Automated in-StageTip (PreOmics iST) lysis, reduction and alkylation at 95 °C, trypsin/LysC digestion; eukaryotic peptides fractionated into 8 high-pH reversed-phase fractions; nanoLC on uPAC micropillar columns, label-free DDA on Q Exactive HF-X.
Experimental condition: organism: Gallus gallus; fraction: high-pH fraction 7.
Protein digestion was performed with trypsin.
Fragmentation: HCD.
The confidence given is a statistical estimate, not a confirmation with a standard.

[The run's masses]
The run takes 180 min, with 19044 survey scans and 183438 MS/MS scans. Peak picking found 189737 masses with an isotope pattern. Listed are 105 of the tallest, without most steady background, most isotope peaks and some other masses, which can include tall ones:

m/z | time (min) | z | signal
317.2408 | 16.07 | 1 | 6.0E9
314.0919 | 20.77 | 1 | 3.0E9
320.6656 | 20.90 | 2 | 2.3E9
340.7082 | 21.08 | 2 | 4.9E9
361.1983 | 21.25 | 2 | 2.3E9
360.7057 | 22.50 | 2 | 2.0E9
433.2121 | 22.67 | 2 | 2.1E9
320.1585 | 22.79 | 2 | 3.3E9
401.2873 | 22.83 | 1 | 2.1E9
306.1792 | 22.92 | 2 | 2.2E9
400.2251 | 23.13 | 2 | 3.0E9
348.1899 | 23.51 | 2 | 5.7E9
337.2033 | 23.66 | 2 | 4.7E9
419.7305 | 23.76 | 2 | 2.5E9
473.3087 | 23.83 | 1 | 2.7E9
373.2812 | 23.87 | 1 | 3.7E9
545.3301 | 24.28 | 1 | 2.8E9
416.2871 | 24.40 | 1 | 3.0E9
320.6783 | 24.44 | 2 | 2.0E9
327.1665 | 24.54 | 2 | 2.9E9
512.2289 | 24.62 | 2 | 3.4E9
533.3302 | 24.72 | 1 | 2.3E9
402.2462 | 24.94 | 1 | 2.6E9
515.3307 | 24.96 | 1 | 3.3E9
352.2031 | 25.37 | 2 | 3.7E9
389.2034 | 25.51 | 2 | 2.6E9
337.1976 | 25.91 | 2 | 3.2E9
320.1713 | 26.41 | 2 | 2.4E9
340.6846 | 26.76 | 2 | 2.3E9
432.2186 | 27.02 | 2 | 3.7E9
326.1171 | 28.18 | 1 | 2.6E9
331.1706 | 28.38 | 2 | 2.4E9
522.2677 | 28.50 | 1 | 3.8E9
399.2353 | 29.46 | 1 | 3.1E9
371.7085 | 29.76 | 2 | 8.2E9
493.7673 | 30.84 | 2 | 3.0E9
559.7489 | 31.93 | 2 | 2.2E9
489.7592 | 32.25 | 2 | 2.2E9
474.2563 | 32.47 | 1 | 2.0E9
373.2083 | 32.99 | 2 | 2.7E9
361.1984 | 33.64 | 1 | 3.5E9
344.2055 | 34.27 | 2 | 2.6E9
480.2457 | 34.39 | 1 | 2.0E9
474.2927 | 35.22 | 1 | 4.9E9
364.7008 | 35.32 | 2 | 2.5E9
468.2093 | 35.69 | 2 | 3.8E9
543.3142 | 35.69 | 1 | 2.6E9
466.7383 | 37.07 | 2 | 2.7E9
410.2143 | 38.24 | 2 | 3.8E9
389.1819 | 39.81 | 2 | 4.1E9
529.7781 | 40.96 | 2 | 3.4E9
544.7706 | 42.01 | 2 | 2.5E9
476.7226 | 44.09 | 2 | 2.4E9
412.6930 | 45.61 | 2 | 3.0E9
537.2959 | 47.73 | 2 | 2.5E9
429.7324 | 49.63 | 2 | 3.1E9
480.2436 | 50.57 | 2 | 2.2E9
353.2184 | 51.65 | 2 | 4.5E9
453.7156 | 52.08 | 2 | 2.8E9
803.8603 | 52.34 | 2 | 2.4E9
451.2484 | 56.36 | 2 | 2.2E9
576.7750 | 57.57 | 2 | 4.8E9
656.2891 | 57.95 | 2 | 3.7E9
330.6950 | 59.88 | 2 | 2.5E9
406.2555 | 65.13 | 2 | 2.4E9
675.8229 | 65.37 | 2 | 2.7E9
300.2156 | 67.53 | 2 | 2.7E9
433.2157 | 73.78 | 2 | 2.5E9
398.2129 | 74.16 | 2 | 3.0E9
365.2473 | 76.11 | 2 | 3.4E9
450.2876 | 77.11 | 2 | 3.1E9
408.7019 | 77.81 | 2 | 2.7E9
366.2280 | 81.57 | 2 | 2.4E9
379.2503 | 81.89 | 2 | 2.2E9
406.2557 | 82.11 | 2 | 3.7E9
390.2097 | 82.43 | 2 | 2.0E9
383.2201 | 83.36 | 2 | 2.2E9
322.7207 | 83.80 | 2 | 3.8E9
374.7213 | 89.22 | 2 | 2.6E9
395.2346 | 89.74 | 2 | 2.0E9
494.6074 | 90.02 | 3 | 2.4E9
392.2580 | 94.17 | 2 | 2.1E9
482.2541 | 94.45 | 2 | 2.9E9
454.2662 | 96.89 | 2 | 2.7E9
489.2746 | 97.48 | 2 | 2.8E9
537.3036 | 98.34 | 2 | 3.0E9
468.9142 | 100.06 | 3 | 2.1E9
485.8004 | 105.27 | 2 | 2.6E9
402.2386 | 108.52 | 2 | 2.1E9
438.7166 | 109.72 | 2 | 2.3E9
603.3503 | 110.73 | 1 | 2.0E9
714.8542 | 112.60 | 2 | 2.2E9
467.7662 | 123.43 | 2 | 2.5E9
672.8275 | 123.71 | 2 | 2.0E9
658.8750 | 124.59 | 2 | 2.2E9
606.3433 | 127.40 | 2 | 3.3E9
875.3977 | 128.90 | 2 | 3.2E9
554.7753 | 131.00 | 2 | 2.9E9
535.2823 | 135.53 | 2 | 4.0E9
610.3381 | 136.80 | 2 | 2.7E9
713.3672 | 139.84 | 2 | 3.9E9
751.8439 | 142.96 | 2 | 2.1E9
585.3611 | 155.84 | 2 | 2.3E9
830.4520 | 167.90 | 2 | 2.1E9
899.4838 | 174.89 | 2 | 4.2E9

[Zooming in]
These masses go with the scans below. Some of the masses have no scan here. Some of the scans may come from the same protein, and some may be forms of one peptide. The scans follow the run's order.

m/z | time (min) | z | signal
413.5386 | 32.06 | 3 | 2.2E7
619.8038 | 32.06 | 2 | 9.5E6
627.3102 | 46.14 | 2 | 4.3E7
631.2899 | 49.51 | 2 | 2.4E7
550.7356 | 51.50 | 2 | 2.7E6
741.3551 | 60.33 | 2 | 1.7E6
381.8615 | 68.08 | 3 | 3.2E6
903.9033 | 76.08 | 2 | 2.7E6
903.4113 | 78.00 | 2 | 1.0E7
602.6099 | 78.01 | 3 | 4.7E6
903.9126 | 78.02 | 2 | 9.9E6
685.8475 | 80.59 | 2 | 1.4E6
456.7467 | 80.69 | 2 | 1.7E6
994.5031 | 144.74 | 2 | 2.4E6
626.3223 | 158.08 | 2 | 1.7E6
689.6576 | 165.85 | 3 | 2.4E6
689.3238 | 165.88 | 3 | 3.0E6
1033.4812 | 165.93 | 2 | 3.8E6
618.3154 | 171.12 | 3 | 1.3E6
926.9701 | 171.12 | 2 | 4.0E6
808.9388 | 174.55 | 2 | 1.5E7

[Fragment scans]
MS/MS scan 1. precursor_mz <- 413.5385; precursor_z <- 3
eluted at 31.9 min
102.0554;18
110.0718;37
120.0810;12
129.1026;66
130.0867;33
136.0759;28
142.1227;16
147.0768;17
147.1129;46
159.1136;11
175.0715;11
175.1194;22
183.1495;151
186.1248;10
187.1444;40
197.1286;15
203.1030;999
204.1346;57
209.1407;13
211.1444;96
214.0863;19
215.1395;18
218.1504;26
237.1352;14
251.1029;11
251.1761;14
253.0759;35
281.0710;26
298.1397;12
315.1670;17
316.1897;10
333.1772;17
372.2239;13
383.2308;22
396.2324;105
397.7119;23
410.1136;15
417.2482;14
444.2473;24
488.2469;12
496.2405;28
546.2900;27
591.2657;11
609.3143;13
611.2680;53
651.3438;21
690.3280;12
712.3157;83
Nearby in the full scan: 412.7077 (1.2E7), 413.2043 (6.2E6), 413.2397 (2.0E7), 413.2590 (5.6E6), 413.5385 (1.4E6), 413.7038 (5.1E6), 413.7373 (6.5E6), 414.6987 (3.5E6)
Best hit: EESVGHVEPAGK, probability 0.90
From: MAP3K12 binding inhibitory protein 1 (MBIP, A0A8V0XDJ2)
Annotation: y1 at 147.11; y2 at 204.13; y4 at 372.22; y8²⁺ at 397.71; y1-H2O at 129.10; y1-NH3 at 130.09; y2-H2O at 186.12; a1 at 102.06; immonium H at 110.07

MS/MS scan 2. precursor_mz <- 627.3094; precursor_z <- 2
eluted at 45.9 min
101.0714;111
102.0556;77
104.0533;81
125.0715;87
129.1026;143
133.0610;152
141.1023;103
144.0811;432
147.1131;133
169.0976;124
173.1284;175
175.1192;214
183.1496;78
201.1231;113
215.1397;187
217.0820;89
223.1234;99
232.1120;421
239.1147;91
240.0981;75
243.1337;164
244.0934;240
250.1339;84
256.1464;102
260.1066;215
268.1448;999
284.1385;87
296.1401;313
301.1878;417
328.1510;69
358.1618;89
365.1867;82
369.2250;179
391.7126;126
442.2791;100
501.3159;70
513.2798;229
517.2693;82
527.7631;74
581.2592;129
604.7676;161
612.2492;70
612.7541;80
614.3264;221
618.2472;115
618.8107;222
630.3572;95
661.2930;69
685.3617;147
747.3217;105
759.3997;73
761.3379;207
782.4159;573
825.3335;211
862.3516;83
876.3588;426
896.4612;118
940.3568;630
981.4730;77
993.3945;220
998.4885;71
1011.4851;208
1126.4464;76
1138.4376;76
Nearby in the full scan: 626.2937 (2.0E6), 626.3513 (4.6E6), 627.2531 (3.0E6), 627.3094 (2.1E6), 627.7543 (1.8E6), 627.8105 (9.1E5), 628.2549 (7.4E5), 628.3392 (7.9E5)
Best hit: LEDNPATGSPPR, probability 0.99
From: CTD small phosphatase-like protein 2 (CTDSPL2, Q5F3Z7)
Annotation: y1 at 175.12; y3 at 369.23; y5 at 513.28; y6 at 614.33; y7 at 685.36; y8 at 782.42; y8²⁺ at 391.71; y9 at 896.46; y10 at 1011.49; b2 at 243.13; b3 at 358.16; a2 at 215.14; immonium E at 102.06

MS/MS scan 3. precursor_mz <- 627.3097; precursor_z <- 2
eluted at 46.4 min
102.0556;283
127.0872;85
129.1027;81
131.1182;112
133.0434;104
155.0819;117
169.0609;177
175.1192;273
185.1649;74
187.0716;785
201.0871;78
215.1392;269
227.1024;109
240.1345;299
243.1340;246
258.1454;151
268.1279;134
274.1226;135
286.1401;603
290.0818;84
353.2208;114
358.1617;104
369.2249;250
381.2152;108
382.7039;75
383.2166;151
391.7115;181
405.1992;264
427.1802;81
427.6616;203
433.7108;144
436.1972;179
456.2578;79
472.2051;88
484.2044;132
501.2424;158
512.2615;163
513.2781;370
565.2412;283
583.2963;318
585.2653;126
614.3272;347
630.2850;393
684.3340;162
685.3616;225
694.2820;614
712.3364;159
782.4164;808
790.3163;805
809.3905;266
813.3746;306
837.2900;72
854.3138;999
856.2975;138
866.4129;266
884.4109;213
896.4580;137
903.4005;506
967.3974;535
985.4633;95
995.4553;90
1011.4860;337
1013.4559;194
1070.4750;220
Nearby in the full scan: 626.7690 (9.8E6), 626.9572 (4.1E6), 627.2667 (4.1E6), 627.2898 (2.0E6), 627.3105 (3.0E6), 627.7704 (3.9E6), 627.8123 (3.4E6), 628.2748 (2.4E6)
Same precursor as scan 2. Shared peaks include scan 2's y3, y5, y6, y7, y8, y8²⁺, y9 and y10.
Best hit: LEDNPATGSPPR, probability 0.99
From: CTD small phosphatase-like protein 2 (CTDSPL2, Q5F3Z7)
Annotation: y1 at 175.12; y3 at 369.22; y4 at 456.26; y5 at 513.28; y6 at 614.33; y7 at 685.36; y8 at 782.42; y8²⁺ at 391.71; y9 at 896.46; y10 at 1011.49; b2 at 243.13; b3 at 358.16; b4 at 472.21; y8-H2O²⁺ at 382.70; a2 at 215.14; immonium E at 102.06

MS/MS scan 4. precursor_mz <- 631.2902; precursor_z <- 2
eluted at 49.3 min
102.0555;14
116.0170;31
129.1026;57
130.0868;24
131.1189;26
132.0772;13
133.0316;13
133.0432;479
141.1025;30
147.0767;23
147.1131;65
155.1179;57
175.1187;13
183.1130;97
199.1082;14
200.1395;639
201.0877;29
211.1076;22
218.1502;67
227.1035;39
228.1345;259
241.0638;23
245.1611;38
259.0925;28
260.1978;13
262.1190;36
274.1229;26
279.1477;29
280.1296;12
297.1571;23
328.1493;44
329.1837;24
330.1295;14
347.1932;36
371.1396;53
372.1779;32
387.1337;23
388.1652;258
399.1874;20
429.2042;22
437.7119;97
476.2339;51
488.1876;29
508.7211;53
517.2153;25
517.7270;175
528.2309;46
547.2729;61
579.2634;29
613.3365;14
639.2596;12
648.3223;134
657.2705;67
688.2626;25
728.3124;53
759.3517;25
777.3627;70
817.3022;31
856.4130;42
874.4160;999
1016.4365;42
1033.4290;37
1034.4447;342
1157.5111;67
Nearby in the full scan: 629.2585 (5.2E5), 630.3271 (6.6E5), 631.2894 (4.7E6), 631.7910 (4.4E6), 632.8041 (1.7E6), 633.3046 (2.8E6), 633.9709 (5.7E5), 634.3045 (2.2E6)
Best hit: NLC[Carbamidomethyl]PETAEEAK, probability 0.99
From: DNA-directed RNA polymerase II subunit RPB4 (POLR2D, A0A8V0ZXZ8)
Annotation: y1 at 147.11; y2 at 218.15; y3 at 347.19; y4 at 476.23; y5 at 547.27; y6 at 648.32; y7 at 777.36; y8 at 874.42; y8²⁺ at 437.71; y9 at 1034.44; y9²⁺ at 517.73; b2 at 228.13; b3 at 388.17; y1-H2O at 129.10; y1-NH3 at 130.09; y3-H2O at 329.18; y7-H2O at 759.35; y8-H2O at 856.41; y9-H2O at 1016.44; y9-H2O²⁺ at 508.72; b2-NH3 at 211.11; b3-NH3 at 371.14; a2 at 200.14; int PE-CO at 199.11; int AE at 201.09; int PE at 227.10; int EE at 259.09; int LC[Carbamidomethyl] at 274.12; int PET at 328.15; int AEE at 330.13; int C[Carbamidomethyl]PE at 387.13; int PETA at 399.19; int PETAE at 528.23; int PETAEE at 657.27; immonium E at 102.06; immonium C(cam) at 133.04

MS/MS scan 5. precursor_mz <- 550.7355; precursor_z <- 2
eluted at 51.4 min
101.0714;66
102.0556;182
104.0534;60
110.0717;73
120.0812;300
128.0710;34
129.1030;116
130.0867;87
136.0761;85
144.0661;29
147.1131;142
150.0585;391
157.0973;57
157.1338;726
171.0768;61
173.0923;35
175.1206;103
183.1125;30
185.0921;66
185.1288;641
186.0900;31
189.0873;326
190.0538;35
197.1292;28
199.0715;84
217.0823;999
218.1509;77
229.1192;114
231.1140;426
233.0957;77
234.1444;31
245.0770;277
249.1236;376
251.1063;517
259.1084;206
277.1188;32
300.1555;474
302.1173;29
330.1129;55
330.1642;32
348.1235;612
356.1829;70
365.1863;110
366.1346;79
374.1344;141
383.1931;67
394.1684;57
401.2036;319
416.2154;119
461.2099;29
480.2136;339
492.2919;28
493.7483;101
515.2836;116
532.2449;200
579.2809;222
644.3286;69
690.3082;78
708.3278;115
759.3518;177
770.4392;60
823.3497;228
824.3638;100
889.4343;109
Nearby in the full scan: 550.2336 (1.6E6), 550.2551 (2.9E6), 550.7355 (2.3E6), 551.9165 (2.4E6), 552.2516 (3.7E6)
Best hit: EFDEVDM[Oxidation]AK at M+1, probability 0.99
From: ADP-ribosylhydrolase ARH3 (ADPRS, Q5ZI51)
Annotation: y1 at 147.11; y2 at 218.15; y3 at 365.19; y4 at 480.21; y5 at 579.28; y6 at 708.33; y7 at 823.35; b2 at 277.12; y1-H2O at 129.10; y1-NH3 at 130.09; y4-CH4SO at 416.22; y5-CH4SO at 515.28; y6-CH4SO at 644.33; y6-H2O at 690.31; y7-CH4SO at 759.35; b2-H2O at 259.11; b3-H2O at 374.13; a1 at 102.06; a2 at 249.12; immonium M at 104.05; immonium F at 120.08

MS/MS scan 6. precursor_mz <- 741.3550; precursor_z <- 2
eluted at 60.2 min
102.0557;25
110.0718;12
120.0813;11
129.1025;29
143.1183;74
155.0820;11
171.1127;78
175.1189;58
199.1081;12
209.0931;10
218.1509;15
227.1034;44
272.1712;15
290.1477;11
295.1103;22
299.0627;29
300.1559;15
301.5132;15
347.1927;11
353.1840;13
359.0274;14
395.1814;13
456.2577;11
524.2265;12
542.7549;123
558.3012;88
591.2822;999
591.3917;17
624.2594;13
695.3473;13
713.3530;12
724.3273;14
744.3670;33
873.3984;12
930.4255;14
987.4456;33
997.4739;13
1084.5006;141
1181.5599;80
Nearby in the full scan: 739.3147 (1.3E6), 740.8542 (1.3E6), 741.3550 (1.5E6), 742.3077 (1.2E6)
Best hit: GLEPPGGEGEPAGSAR at M+1, probability 0.99
From: ADP-ribosylhydrolase ARH3 (ADPRS, Q5ZI51)
Annotation: y1 at 175.12; y6 at 558.30; y8 at 744.37; y9 at 873.40; y10 at 930.43; y11 at 987.45; y12 at 1084.50; y12²⁺ at 542.75; y13 at 1181.56; y13²⁺ at 591.28; b2 at 171.11; b3 at 300.16; a2 at 143.12; int PG at 155.08; int EP-CO at 199.11; int EP-H2O at 209.09; int EP at 227.10; immonium E at 102.06

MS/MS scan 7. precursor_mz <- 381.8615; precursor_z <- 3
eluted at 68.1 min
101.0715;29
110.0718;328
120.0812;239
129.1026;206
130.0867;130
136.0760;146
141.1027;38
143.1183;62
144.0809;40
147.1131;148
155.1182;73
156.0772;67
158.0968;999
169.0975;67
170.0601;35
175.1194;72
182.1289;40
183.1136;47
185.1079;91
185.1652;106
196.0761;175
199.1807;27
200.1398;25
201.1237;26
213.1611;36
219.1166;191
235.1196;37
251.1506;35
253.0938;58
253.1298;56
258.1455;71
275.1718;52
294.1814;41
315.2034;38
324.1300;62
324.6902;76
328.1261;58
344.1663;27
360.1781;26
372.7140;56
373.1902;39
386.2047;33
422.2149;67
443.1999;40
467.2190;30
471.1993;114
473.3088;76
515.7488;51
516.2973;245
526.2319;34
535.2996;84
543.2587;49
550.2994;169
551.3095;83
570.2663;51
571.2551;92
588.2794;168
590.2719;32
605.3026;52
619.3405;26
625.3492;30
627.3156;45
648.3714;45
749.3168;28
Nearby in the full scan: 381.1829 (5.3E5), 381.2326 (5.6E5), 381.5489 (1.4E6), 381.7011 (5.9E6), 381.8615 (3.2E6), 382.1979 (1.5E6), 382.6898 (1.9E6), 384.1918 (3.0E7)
Best hit: LPALHFHHGD, probability 0.50; DHALTTEEVK at M+1, probability 0.05
From: TBC1 domain family member 15 (TBC1D15, A0A8V0YAM9), if the peptide is right
Annotation for the leading candidate: y3 at 328.13; y6 at 749.32; y8²⁺ at 467.22; y9²⁺ at 515.75; y9³⁺ at 344.17; immonium H at 110.07; immonium F at 120.08

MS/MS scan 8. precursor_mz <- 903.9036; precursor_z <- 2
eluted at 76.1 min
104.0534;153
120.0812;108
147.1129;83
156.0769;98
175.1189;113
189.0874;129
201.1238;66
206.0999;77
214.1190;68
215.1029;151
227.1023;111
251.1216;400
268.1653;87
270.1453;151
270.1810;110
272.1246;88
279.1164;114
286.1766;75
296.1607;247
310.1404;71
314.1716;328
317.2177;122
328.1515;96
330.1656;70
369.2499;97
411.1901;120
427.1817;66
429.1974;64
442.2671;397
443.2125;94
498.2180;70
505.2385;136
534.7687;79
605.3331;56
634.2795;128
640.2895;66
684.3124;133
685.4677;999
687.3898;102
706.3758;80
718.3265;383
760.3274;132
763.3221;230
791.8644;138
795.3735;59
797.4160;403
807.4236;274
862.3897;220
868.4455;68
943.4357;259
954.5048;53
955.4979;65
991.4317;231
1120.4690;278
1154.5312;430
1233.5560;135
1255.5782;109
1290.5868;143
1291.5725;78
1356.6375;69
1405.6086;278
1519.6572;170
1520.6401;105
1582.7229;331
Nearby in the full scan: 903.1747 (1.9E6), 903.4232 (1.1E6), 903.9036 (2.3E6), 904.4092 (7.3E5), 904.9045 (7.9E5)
Best hit: STVNN[Deamidated]GLEEVEETNDR, probability 0.90
From: CTD small phosphatase-like protein 2 (CTDSPL2, Q5F3Z7)
Annotation: y1 at 175.12; y4 at 505.24; y5 at 634.28; y6 at 763.32; y7 at 862.39; y8 at 991.43; y9 at 1120.47; y10 at 1233.56; y11 at 1290.59; y12 at 1405.61; y13 at 1519.66; y13²⁺ at 760.33; b2 at 189.09; b3-H2O at 270.15; int GLEE at 429.20

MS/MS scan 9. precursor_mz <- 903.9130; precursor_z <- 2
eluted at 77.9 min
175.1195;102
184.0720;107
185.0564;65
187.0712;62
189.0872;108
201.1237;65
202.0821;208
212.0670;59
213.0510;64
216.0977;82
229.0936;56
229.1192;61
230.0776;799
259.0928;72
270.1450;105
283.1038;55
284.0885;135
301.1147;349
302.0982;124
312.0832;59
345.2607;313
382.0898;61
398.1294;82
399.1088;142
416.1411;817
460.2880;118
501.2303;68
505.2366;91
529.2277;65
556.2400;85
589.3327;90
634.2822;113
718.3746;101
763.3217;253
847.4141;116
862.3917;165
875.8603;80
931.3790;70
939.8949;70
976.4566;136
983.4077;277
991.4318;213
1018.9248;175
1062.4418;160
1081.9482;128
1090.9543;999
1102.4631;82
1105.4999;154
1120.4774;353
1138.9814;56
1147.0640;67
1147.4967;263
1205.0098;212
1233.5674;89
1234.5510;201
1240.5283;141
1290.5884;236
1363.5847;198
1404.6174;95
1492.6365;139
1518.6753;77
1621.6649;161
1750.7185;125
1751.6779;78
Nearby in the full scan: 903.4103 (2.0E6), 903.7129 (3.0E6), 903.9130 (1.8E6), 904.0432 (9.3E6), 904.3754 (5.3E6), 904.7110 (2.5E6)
Best hit: STVNNGLEEVEETNDR at M+1, probability 0.99
From: CTD small phosphatase-like protein 2 (CTDSPL2, Q5F3Z7)
Annotation: y1 at 175.12; y4 at 505.24; y5 at 634.28; y6 at 763.32; y7 at 862.39; y8 at 991.43; y9 at 1120.48; y10 at 1233.57; y11 at 1290.59; y12 at 1404.62; y13 at 1518.68; b2 at 189.09; y9-H2O at 1102.46; b3-H2O at 270.15; b6-NH3 at 556.24

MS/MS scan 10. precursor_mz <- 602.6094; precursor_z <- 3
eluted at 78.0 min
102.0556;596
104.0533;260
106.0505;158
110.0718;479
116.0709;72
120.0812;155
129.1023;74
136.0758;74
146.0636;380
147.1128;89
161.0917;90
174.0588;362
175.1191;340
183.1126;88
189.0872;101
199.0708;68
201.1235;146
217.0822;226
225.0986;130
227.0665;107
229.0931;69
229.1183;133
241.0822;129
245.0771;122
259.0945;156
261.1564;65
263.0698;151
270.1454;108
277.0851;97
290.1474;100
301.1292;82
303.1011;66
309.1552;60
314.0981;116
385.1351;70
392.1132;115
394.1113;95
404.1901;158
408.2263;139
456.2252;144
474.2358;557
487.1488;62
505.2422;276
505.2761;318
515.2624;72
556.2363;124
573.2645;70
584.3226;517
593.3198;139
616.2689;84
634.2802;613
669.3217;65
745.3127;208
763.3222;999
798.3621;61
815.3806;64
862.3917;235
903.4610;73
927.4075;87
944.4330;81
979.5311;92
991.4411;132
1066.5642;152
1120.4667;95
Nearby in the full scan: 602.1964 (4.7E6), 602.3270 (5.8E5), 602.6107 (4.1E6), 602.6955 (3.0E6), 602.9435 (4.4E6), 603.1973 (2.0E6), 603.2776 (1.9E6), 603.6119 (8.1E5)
Against scan 8, the neutral mass is about 0.99 Da lighter. Recurring here: scan 8's b2, y1, y4, y5, y6, y7 and y8.
Best hit: STVNNGLEEVEETNDR, probability 0.99
From: CTD small phosphatase-like protein 2 (CTDSPL2, Q5F3Z7)
Annotation: y1 at 175.12; y2 at 290.15; y3 at 404.19; y4 at 505.24; y5 at 634.28; y6 at 763.32; y7 at 862.39; y8 at 991.44; b2 at 189.09; b6 at 573.26; b9 at 944.43; y5-H2O at 616.27; y6-H2O at 745.31; b3-H2O at 270.15; b6-NH3 at 556.24; b7-NH3 at 669.32; b8-NH3 at 798.36; b9-NH3 at 927.41; a2 at 161.09; immonium E at 102.06

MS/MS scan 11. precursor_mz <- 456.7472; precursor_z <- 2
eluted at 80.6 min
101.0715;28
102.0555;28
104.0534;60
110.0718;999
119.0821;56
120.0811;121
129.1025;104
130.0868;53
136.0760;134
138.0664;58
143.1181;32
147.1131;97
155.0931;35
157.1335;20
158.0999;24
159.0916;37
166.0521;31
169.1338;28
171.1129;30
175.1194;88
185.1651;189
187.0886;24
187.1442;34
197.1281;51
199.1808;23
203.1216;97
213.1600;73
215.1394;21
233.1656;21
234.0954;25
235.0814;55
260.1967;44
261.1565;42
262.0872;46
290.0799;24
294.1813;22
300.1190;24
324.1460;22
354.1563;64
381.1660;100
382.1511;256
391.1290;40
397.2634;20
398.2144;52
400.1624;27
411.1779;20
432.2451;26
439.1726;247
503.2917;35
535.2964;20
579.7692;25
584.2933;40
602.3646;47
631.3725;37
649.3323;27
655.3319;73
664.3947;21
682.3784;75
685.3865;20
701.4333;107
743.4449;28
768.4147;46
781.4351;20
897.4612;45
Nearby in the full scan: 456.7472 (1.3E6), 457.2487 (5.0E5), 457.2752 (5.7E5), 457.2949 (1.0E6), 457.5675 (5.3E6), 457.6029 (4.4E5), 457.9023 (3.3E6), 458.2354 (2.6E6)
Best hit: MVTTVSFK, probability 0.65
From: TBC1 domain family member 15 (TBC1D15, A0A8V0YAM9), if the peptide is right
Annotation: y1 at 147.11; y2 at 294.18; y6 at 682.38; y7 at 781.44; y1-H2O at 129.10; y1-NH3 at 130.09; a2 at 203.12; immonium M at 104.05; immonium F at 120.08

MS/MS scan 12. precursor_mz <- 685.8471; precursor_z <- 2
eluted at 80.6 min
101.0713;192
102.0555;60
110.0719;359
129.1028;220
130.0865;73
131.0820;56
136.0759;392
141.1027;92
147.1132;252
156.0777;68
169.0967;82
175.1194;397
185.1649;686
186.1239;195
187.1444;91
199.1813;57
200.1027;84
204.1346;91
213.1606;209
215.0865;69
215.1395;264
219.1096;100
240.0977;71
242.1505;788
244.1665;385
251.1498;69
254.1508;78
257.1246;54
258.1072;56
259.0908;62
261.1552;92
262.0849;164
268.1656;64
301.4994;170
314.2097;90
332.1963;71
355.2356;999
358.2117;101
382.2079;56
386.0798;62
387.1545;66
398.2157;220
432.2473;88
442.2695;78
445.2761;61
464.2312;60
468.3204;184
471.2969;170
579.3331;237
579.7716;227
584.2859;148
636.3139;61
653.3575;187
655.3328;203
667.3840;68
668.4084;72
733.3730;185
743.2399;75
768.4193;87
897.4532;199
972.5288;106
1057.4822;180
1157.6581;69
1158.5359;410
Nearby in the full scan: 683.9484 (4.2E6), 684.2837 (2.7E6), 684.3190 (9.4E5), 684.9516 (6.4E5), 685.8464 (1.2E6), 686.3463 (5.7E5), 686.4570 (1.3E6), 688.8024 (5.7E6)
Best hit: VITC[Carbamidomethyl]EIAWHNK, probability 0.99
From: Chromatin assembly factor 1 subunit B (CHAF1B, Q5R1S9)
Annotation: y1 at 147.11; y2 at 261.16; y3 at 398.22; y4 at 584.29; y5 at 655.33; y6 at 768.42; y7 at 897.45; y8 at 1057.48; y9 at 1158.54; y9²⁺ at 579.77; y10²⁺ at 636.31; b2 at 213.16; b3 at 314.21; y1-H2O at 129.10; y1-NH3 at 130.09; a2 at 185.16; immonium E at 102.06; immonium H at 110.07

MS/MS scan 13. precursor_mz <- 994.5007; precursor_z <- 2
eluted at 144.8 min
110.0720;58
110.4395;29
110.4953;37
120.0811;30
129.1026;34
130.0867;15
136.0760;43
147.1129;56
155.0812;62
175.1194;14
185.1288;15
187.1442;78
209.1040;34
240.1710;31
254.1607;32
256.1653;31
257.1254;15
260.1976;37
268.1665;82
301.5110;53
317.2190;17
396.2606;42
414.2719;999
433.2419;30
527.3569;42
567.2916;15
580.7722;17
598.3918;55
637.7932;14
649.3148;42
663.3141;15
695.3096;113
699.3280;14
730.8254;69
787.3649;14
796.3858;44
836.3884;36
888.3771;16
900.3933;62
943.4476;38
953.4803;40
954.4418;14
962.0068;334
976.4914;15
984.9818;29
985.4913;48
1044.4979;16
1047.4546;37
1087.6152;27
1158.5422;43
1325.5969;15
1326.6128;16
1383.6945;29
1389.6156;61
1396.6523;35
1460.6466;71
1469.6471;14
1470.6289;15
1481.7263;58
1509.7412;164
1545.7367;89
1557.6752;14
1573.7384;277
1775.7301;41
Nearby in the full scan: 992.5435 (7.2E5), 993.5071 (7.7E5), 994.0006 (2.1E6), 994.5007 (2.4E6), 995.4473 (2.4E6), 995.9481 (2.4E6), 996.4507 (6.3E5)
Best hit: RPPSEM[Oxidation]ADFLNDAIPGLK at M+1, probability 0.99
From: TBC1 domain family member 15 (TBC1D15, A0A8V0YAM9)
Annotation: y1 at 147.11; y2 at 260.20; y3 at 317.22; y4 at 414.27; y5 at 527.36; y6 at 598.39; y10 at 1087.62; b2 at 254.16; b5 at 567.29; b8 at 900.39; b9 at 1047.45; b10²⁺ at 580.77; b11²⁺ at 637.79; b12 at 1389.62; b12²⁺ at 695.31; b13 at 1460.65; b13²⁺ at 730.83; b14 at 1573.74; b14²⁺ at 787.36; y1-H2O at 129.10; y1-NH3 at 130.09; y4-H2O at 396.26; b8-CH4SO at 836.39; b13-CH4SO at 1396.65; b14-CH4SO at 1509.74; a14 at 1545.74; p-CH4SO²⁺ at 962.01; p-H2O²⁺ at 984.98; p-NH3²⁺ at 985.49; int PG at 155.08; int AI at 185.13; int IPG at 268.17; immonium F at 120.08

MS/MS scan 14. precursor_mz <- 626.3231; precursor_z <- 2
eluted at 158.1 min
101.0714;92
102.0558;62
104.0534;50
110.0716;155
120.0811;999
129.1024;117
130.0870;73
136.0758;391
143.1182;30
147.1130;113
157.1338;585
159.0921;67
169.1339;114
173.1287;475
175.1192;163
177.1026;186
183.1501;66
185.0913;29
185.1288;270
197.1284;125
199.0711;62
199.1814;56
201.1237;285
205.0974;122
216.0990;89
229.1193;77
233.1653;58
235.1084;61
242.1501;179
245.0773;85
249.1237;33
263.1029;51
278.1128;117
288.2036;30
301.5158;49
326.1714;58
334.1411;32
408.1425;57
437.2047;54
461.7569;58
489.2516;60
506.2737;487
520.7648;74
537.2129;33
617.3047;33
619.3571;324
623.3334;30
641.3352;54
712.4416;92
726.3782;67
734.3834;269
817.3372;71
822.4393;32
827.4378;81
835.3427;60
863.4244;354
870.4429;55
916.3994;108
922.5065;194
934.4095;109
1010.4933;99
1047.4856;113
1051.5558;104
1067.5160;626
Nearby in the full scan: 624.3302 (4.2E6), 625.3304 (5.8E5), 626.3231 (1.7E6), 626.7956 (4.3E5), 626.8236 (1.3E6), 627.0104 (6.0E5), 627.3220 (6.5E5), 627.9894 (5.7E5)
Best hit: ALGFEDLPFSR, probability 0.99
From: ADP-ribosylhydrolase ARH3 (ADPRS, Q5ZI51)
Annotation: y1 at 175.12; y4 at 506.27; y5 at 619.36; y6 at 734.38; y7 at 863.42; y8 at 1010.49; y9 at 1067.52; b2 at 185.13; b3 at 242.15; a2 at 157.13; int GF-CO at 177.10; int DL-CO at 201.12; int GF at 205.10; int DL at 229.12; int FS at 235.11; int ED at 245.08; int DLP at 326.17; int GFE at 334.14; immonium E at 102.06; immonium F at 120.08

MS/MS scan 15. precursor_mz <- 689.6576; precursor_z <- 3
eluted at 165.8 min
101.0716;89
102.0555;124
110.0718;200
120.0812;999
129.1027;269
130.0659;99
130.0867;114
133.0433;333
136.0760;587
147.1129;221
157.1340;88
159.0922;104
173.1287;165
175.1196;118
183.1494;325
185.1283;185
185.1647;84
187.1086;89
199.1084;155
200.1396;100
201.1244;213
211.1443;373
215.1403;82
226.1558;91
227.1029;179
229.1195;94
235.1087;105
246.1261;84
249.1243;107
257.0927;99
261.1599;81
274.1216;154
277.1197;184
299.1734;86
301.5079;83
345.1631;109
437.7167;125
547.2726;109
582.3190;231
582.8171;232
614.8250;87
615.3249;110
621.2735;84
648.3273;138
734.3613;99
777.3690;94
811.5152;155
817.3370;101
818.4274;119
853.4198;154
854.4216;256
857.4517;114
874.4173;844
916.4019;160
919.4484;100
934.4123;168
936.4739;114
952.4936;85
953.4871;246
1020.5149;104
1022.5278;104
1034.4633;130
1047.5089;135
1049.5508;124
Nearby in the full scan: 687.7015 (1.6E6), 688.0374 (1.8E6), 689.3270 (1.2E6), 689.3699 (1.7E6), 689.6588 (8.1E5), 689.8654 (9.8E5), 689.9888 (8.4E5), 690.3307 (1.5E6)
Best hit: FELAC[Carbamidomethyl]LANLC[Carbamidomethyl]PETAEEAK at M+1, probability 0.99
From: DNA-directed RNA polymerase II subunit RPB4 (POLR2D, A0A8V0ZXZ8)
Annotation: y1 at 147.11; y5 at 547.27; y6 at 648.33; y7 at 777.37; y8 at 874.42; y8²⁺ at 437.72; y9 at 1034.46; b2 at 277.12; b5 at 621.27; b6 at 734.36; b8 at 919.45; y1-H2O at 129.10; y1-NH3 at 130.09; y2-H2O at 200.14; y2-NH3 at 201.12; a2 at 249.12; int LAN at 299.17; int LAC[Carbamidomethyl] at 345.16; immonium E at 102.06; immonium F at 120.08; immonium C(cam) at 133.04

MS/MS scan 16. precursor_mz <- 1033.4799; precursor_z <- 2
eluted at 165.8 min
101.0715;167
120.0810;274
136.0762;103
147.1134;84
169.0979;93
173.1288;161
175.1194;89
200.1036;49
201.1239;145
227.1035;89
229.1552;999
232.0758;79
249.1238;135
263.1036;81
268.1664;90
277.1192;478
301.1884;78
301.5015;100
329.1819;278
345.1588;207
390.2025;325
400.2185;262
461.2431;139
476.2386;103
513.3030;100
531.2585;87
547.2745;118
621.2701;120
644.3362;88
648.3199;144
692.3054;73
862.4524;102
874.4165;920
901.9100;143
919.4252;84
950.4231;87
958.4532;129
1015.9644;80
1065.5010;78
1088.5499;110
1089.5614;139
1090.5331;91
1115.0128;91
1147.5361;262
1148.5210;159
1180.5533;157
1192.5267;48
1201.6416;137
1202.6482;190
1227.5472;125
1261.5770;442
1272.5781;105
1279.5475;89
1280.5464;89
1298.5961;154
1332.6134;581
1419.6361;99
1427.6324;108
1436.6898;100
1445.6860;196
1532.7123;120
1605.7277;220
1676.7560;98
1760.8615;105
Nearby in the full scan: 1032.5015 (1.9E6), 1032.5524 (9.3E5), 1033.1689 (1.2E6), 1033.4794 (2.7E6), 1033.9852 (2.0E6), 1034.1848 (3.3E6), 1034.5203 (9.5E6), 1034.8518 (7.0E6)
Against scan 4, the neutral mass is about 804.38 Da heavier. Shared peaks include scan 4's y1, y4, y5, y6 and y8.
Best hit: FELAC[Carbamidomethyl]LANLC[Carbamidomethyl]PETAEEAK, probability 0.99
From: DNA-directed RNA polymerase II subunit RPB4 (POLR2D, A0A8V0ZXZ8)
Annotation: y1 at 147.11; y4 at 476.24; y5 at 547.27; y6 at 648.32; y8 at 874.42; y10 at 1147.54; y11 at 1261.58; y12 at 1332.61; y13 at 1445.69; y14 at 1605.73; y15 at 1676.76; b2 at 277.12; b3 at 390.20; b4 at 461.24; b5 at 621.27; b8 at 919.43; y2-NH3 at 201.12; y3-H2O at 329.18; b11-NH3 at 1272.58; a2 at 249.12; int PE at 227.10; int AC[Carbamidomethyl] at 232.08; int LAC[Carbamidomethyl] at 345.16; immonium F at 120.08

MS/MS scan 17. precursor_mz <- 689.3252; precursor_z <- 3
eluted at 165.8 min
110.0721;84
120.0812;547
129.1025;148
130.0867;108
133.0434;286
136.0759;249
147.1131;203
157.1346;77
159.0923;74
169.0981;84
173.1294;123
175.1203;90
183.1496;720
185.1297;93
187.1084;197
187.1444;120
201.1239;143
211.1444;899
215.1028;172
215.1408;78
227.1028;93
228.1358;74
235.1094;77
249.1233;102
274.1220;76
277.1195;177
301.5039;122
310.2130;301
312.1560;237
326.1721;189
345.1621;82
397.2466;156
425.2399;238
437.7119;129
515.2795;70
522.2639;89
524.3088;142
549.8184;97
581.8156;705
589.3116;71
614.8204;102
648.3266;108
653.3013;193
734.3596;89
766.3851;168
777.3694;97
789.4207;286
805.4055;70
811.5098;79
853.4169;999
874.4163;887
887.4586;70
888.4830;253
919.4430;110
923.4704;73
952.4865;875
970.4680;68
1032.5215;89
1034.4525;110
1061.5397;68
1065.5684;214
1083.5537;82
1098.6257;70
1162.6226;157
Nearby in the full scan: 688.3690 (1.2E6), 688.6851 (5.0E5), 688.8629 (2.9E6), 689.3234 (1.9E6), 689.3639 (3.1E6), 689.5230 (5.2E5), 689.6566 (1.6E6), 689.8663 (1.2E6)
The same neutral mass as scan 16, in a different charge state and at about the same time. Shared peaks include that scan's b2, b8, y1, y6 and y8.
Best hit: FELAC[Carbamidomethyl]LANLC[Carbamidomethyl]PETAEEAK, probability 0.99
From: DNA-directed RNA polymerase II subunit RPB4 (POLR2D, A0A8V0ZXZ8)
Annotation: y1 at 147.11; y6 at 648.33; y7 at 777.37; y8 at 874.42; y8²⁺ at 437.71; y9 at 1034.45; b2 at 277.12; b6 at 734.36; b7 at 805.41; b8 at 919.44; b9 at 1032.52; y1-H2O at 129.10; y1-NH3 at 130.09; y2-NH3 at 201.12; a2 at 249.12; int LAC[Carbamidomethyl] at 345.16; immonium F at 120.08; immonium C(cam) at 133.04
Likely interfering peptide: VDPLVSLMM[Oxidation]VEK [z=2] - b2 at 215.10; b3 at 312.16; b4 at 425.24; y4 at 522.26; b5 at 524.31; y5 at 653.30; y6 at 766.39; y7 at 853.42; y8 at 952.49; y9 at 1065.57; y10 at 1162.62

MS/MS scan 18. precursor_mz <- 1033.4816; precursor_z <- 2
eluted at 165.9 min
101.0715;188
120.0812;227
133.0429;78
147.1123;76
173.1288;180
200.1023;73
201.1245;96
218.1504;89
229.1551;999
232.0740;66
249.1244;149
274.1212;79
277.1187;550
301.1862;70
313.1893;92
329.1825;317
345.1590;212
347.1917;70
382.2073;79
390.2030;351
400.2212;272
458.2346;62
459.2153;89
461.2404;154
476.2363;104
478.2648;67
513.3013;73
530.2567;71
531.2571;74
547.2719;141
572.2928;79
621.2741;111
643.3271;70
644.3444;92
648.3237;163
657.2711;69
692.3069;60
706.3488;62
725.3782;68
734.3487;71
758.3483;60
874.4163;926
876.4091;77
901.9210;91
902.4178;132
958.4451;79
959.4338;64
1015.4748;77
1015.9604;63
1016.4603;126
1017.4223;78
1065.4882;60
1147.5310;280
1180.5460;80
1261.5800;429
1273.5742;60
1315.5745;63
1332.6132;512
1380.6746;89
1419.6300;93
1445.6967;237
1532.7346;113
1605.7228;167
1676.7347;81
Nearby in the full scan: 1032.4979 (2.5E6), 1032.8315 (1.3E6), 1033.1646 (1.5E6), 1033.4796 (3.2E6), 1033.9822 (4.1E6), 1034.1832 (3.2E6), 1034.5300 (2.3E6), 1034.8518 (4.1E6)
The same precursor as scan 16 and at about the same time. The peaks in common include that scan's y5, y6, y8, y10, y11, y12, y13 and y14.
Best hit: FELAC[Carbamidomethyl]LANLC[Carbamidomethyl]PETAEEAK, probability 0.99
From: DNA-directed RNA polymerase II subunit RPB4 (POLR2D, A0A8V0ZXZ8)
Annotation: y1 at 147.11; y2 at 218.15; y3 at 347.19; y4 at 476.24; y5 at 547.27; y6 at 648.32; y8 at 874.42; y10 at 1147.53; y11 at 1261.58; y12 at 1332.61; y13 at 1445.70; y14 at 1605.72; b2 at 277.12; b3 at 390.20; b4 at 461.24; b5 at 621.27; b6 at 734.35; y2-NH3 at 201.12; y3-H2O at 329.18; y9-NH3 at 1017.42; y12-NH3 at 1315.57; b8-NH3 at 902.42; a2 at 249.12; int AC[Carbamidomethyl] at 232.07; int C[Carbamidomethyl]L at 274.12; int LAC[Carbamidomethyl] at 345.16; int PETAEE at 657.27; immonium F at 120.08; immonium C(cam) at 133.04

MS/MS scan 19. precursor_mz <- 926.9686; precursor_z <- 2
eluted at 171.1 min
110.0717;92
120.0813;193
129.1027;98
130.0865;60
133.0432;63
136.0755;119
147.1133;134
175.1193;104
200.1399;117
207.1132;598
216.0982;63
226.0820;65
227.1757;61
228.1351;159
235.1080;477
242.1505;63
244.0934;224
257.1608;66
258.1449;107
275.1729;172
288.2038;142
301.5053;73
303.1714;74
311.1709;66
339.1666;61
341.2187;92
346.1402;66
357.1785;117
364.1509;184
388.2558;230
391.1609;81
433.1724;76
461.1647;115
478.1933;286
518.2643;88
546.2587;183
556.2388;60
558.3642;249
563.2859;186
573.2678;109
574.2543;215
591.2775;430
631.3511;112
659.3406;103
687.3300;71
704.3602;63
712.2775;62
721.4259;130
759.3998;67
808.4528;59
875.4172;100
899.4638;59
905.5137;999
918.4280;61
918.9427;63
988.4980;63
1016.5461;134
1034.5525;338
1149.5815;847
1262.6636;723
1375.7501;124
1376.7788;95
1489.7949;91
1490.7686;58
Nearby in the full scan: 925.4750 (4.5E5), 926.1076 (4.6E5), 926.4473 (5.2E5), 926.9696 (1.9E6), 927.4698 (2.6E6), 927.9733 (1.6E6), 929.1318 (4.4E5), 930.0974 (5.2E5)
Best hit: SFENLLDEPSYGLLQK, probability 0.99
From: TBC1 domain family member 15 (TBC1D15, A0A8V0YAM9)
Annotation: y1 at 147.11; y2 at 275.17; y3 at 388.26; y5 at 558.36; y6 at 721.43; y7 at 808.45; y8 at 905.51; y9 at 1034.55; y10 at 1149.58; y11 at 1262.66; y12 at 1375.75; y13 at 1489.79; b2 at 235.11; b3 at 364.15; b4 at 478.19; b5 at 591.28; b6 at 704.36; y1-H2O at 129.10; y1-NH3 at 130.09; y2-H2O at 257.16; y2-NH3 at 258.14; y9-H2O at 1016.55; b3-H2O at 346.14; b4-NH3 at 461.16; b5-H2O at 573.27; b5-NH3 at 574.25; b6-NH3 at 687.33; a2 at 207.11; a5 at 563.29; int NL-CO at 200.14; int EN-CO at 216.10; int EN-H2O at 226.08; int LL at 227.18; int NL at 228.14; int LQ at 242.15; int EN at 244.09; int ENL-H2O at 339.17; int NLL at 341.22; int ENL at 357.18; int FEN at 391.16; int PSYGL at 518.26; immonium F at 120.08; immonium Y at 136.08

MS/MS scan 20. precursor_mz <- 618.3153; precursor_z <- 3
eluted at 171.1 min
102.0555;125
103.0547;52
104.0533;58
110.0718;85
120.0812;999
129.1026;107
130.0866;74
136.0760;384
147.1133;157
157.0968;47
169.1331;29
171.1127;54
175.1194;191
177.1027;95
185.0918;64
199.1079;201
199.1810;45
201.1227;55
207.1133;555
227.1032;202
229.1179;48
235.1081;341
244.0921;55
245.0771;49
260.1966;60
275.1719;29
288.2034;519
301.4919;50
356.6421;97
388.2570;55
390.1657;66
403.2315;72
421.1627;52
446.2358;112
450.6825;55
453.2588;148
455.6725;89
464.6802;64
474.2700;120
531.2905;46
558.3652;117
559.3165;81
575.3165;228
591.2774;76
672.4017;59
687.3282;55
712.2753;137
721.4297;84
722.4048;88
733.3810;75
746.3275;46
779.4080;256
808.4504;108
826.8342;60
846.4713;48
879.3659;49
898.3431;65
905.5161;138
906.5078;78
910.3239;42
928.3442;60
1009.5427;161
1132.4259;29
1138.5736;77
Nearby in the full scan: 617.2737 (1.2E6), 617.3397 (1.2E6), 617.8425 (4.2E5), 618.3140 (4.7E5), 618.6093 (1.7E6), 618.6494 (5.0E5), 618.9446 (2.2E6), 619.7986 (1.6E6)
Same neutral mass as scan 19, at another charge and at about the same time. Recurring here: that scan's b5, y1, y2, y3, y5, y6, y7 and y8.
Best hit: SFENLLDEPSYGLLQK, probability 0.99
From: TBC1 domain family member 15 (TBC1D15, A0A8V0YAM9)
Annotation: y1 at 147.11; y2 at 275.17; y3 at 388.26; y5 at 558.37; y6 at 721.43; y7 at 808.45; y8 at 905.52; y8²⁺ at 453.26; b2 at 235.11; b5 at 591.28; y1-H2O at 129.10; y1-NH3 at 130.09; b6-NH3 at 687.33; a2 at 207.11; int PS-CO at 157.10; int GL at 171.11; int PS at 185.09; int EP-CO at 199.11; int LD-CO at 201.12; int EP at 227.10; int LD at 229.12; int EN at 244.09; int DE at 245.08; immonium E at 102.06; immonium F at 120.08; immonium Y at 136.08

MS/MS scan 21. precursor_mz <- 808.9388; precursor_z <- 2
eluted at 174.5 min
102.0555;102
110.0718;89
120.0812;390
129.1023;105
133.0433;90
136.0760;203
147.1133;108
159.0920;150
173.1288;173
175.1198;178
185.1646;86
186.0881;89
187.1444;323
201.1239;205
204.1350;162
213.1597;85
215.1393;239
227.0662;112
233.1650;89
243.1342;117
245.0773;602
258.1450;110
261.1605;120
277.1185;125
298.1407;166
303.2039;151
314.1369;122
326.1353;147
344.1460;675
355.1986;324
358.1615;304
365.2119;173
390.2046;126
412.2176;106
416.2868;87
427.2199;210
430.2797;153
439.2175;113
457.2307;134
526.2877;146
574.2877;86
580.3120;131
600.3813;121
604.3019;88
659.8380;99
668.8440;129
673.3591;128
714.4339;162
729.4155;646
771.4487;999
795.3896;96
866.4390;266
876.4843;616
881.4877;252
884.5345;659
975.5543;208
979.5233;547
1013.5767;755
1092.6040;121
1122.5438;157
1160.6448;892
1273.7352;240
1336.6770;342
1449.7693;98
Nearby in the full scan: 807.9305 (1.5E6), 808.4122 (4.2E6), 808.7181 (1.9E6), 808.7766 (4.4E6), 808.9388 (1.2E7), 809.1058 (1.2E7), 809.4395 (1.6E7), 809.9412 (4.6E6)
Best hit: EDVLFELGNGIAALR, probability 0.99
From: ADP-ribosylhydrolase ARH3 (ADPRS, Q5ZI51)
Annotation: y1 at 175.12; y4 at 430.28; y6 at 600.38; y7 at 714.43; y8 at 771.45; y9 at 884.53; y10 at 1013.58; y11 at 1160.64; y12 at 1273.74; b2 at 245.08; b3 at 344.15; b4 at 457.23; b5 at 604.30; b2-H2O at 227.07; b3-H2O at 326.14; b4-H2O at 439.22; a1 at 102.06; int VL-CO at 185.16; int VL at 213.16; int EL-CO at 215.14; int LF-CO at 233.17; int EL at 243.13; int LF at 261.16; int FE at 277.12; int LFE at 390.20; immonium F at 120.08

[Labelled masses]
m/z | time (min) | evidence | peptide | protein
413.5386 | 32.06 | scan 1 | EESVGHVEPAGK | MBIP
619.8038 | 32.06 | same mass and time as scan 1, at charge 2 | EESVGHVEPAGK | MBIP
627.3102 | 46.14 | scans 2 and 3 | LEDNPATGSPPR | CTDSPL2
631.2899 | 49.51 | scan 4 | NLC[Carbamidomethyl]PETAEEAK | POLR2D
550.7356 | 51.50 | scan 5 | EFDEVDM[Oxidation]AK at M+1 | ADPRS
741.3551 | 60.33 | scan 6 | GLEPPGGEGEPAGSAR at M+1 | ADPRS
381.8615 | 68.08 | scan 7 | LPALHFHHGD (uncertain) | TBC1D15, if the peptide is right
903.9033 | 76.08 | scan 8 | STVNN[Deamidated]GLEEVEETNDR | CTDSPL2
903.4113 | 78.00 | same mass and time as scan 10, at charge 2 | STVNNGLEEVEETNDR | CTDSPL2
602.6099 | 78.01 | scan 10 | STVNNGLEEVEETNDR | CTDSPL2
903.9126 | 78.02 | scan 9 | STVNNGLEEVEETNDR at M+1 | CTDSPL2
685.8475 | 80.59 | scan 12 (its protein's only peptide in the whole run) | VITC[Carbamidomethyl]EIAWHNK | CHAF1B (rests on one peptide)
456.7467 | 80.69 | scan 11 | MVTTVSFK (uncertain) | TBC1D15, if the peptide is right
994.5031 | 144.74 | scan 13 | RPPSEM[Oxidation]ADFLNDAIPGLK at M+1 | TBC1D15
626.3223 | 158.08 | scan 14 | ALGFEDLPFSR | ADPRS
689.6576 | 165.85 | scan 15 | FELAC[Carbamidomethyl]LANLC[Carbamidomethyl]PETAEEAK at M+1 | POLR2D
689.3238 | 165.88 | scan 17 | FELAC[Carbamidomethyl]LANLC[Carbamidomethyl]PETAEEAK | POLR2D
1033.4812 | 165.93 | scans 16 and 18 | FELAC[Carbamidomethyl]LANLC[Carbamidomethyl]PETAEEAK | POLR2D
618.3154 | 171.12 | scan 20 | SFENLLDEPSYGLLQK | TBC1D15
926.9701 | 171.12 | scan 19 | SFENLLDEPSYGLLQK | TBC1D15
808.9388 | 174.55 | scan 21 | EDVLFELGNGIAALR | ADPRS

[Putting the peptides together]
- Scans 2, 3, 8, 9 and 10: 2 peptides of CTD small phosphatase-like protein 2 (CTDSPL2, Q5F3Z7). These scans cover residues 126-137 and 209-224 of its 466 residues.
- Scans 4, 15, 16, 17 and 18: 2 peptides of DNA-directed RNA polymerase II subunit RPB4 (POLR2D, A0A8V0ZXZ8). These scans cover residues 186-203 of its 233 residues.
- Scans 5, 6, 14 and 21: 4 peptides of ADP-ribosylhydrolase ARH3 (ADPRS, Q5ZI51). These scans cover residues 57-72, 97-105, 237-247 and 264-278 of its 367 residues.
- Scans 13, 19 and 20: 2 peptides of TBC1 domain family member 15 (TBC1D15, A0A8V0YAM9). These scans cover residues 241-256 and 290-307 of its 705 residues. Scans 7 and 11 may belong here too.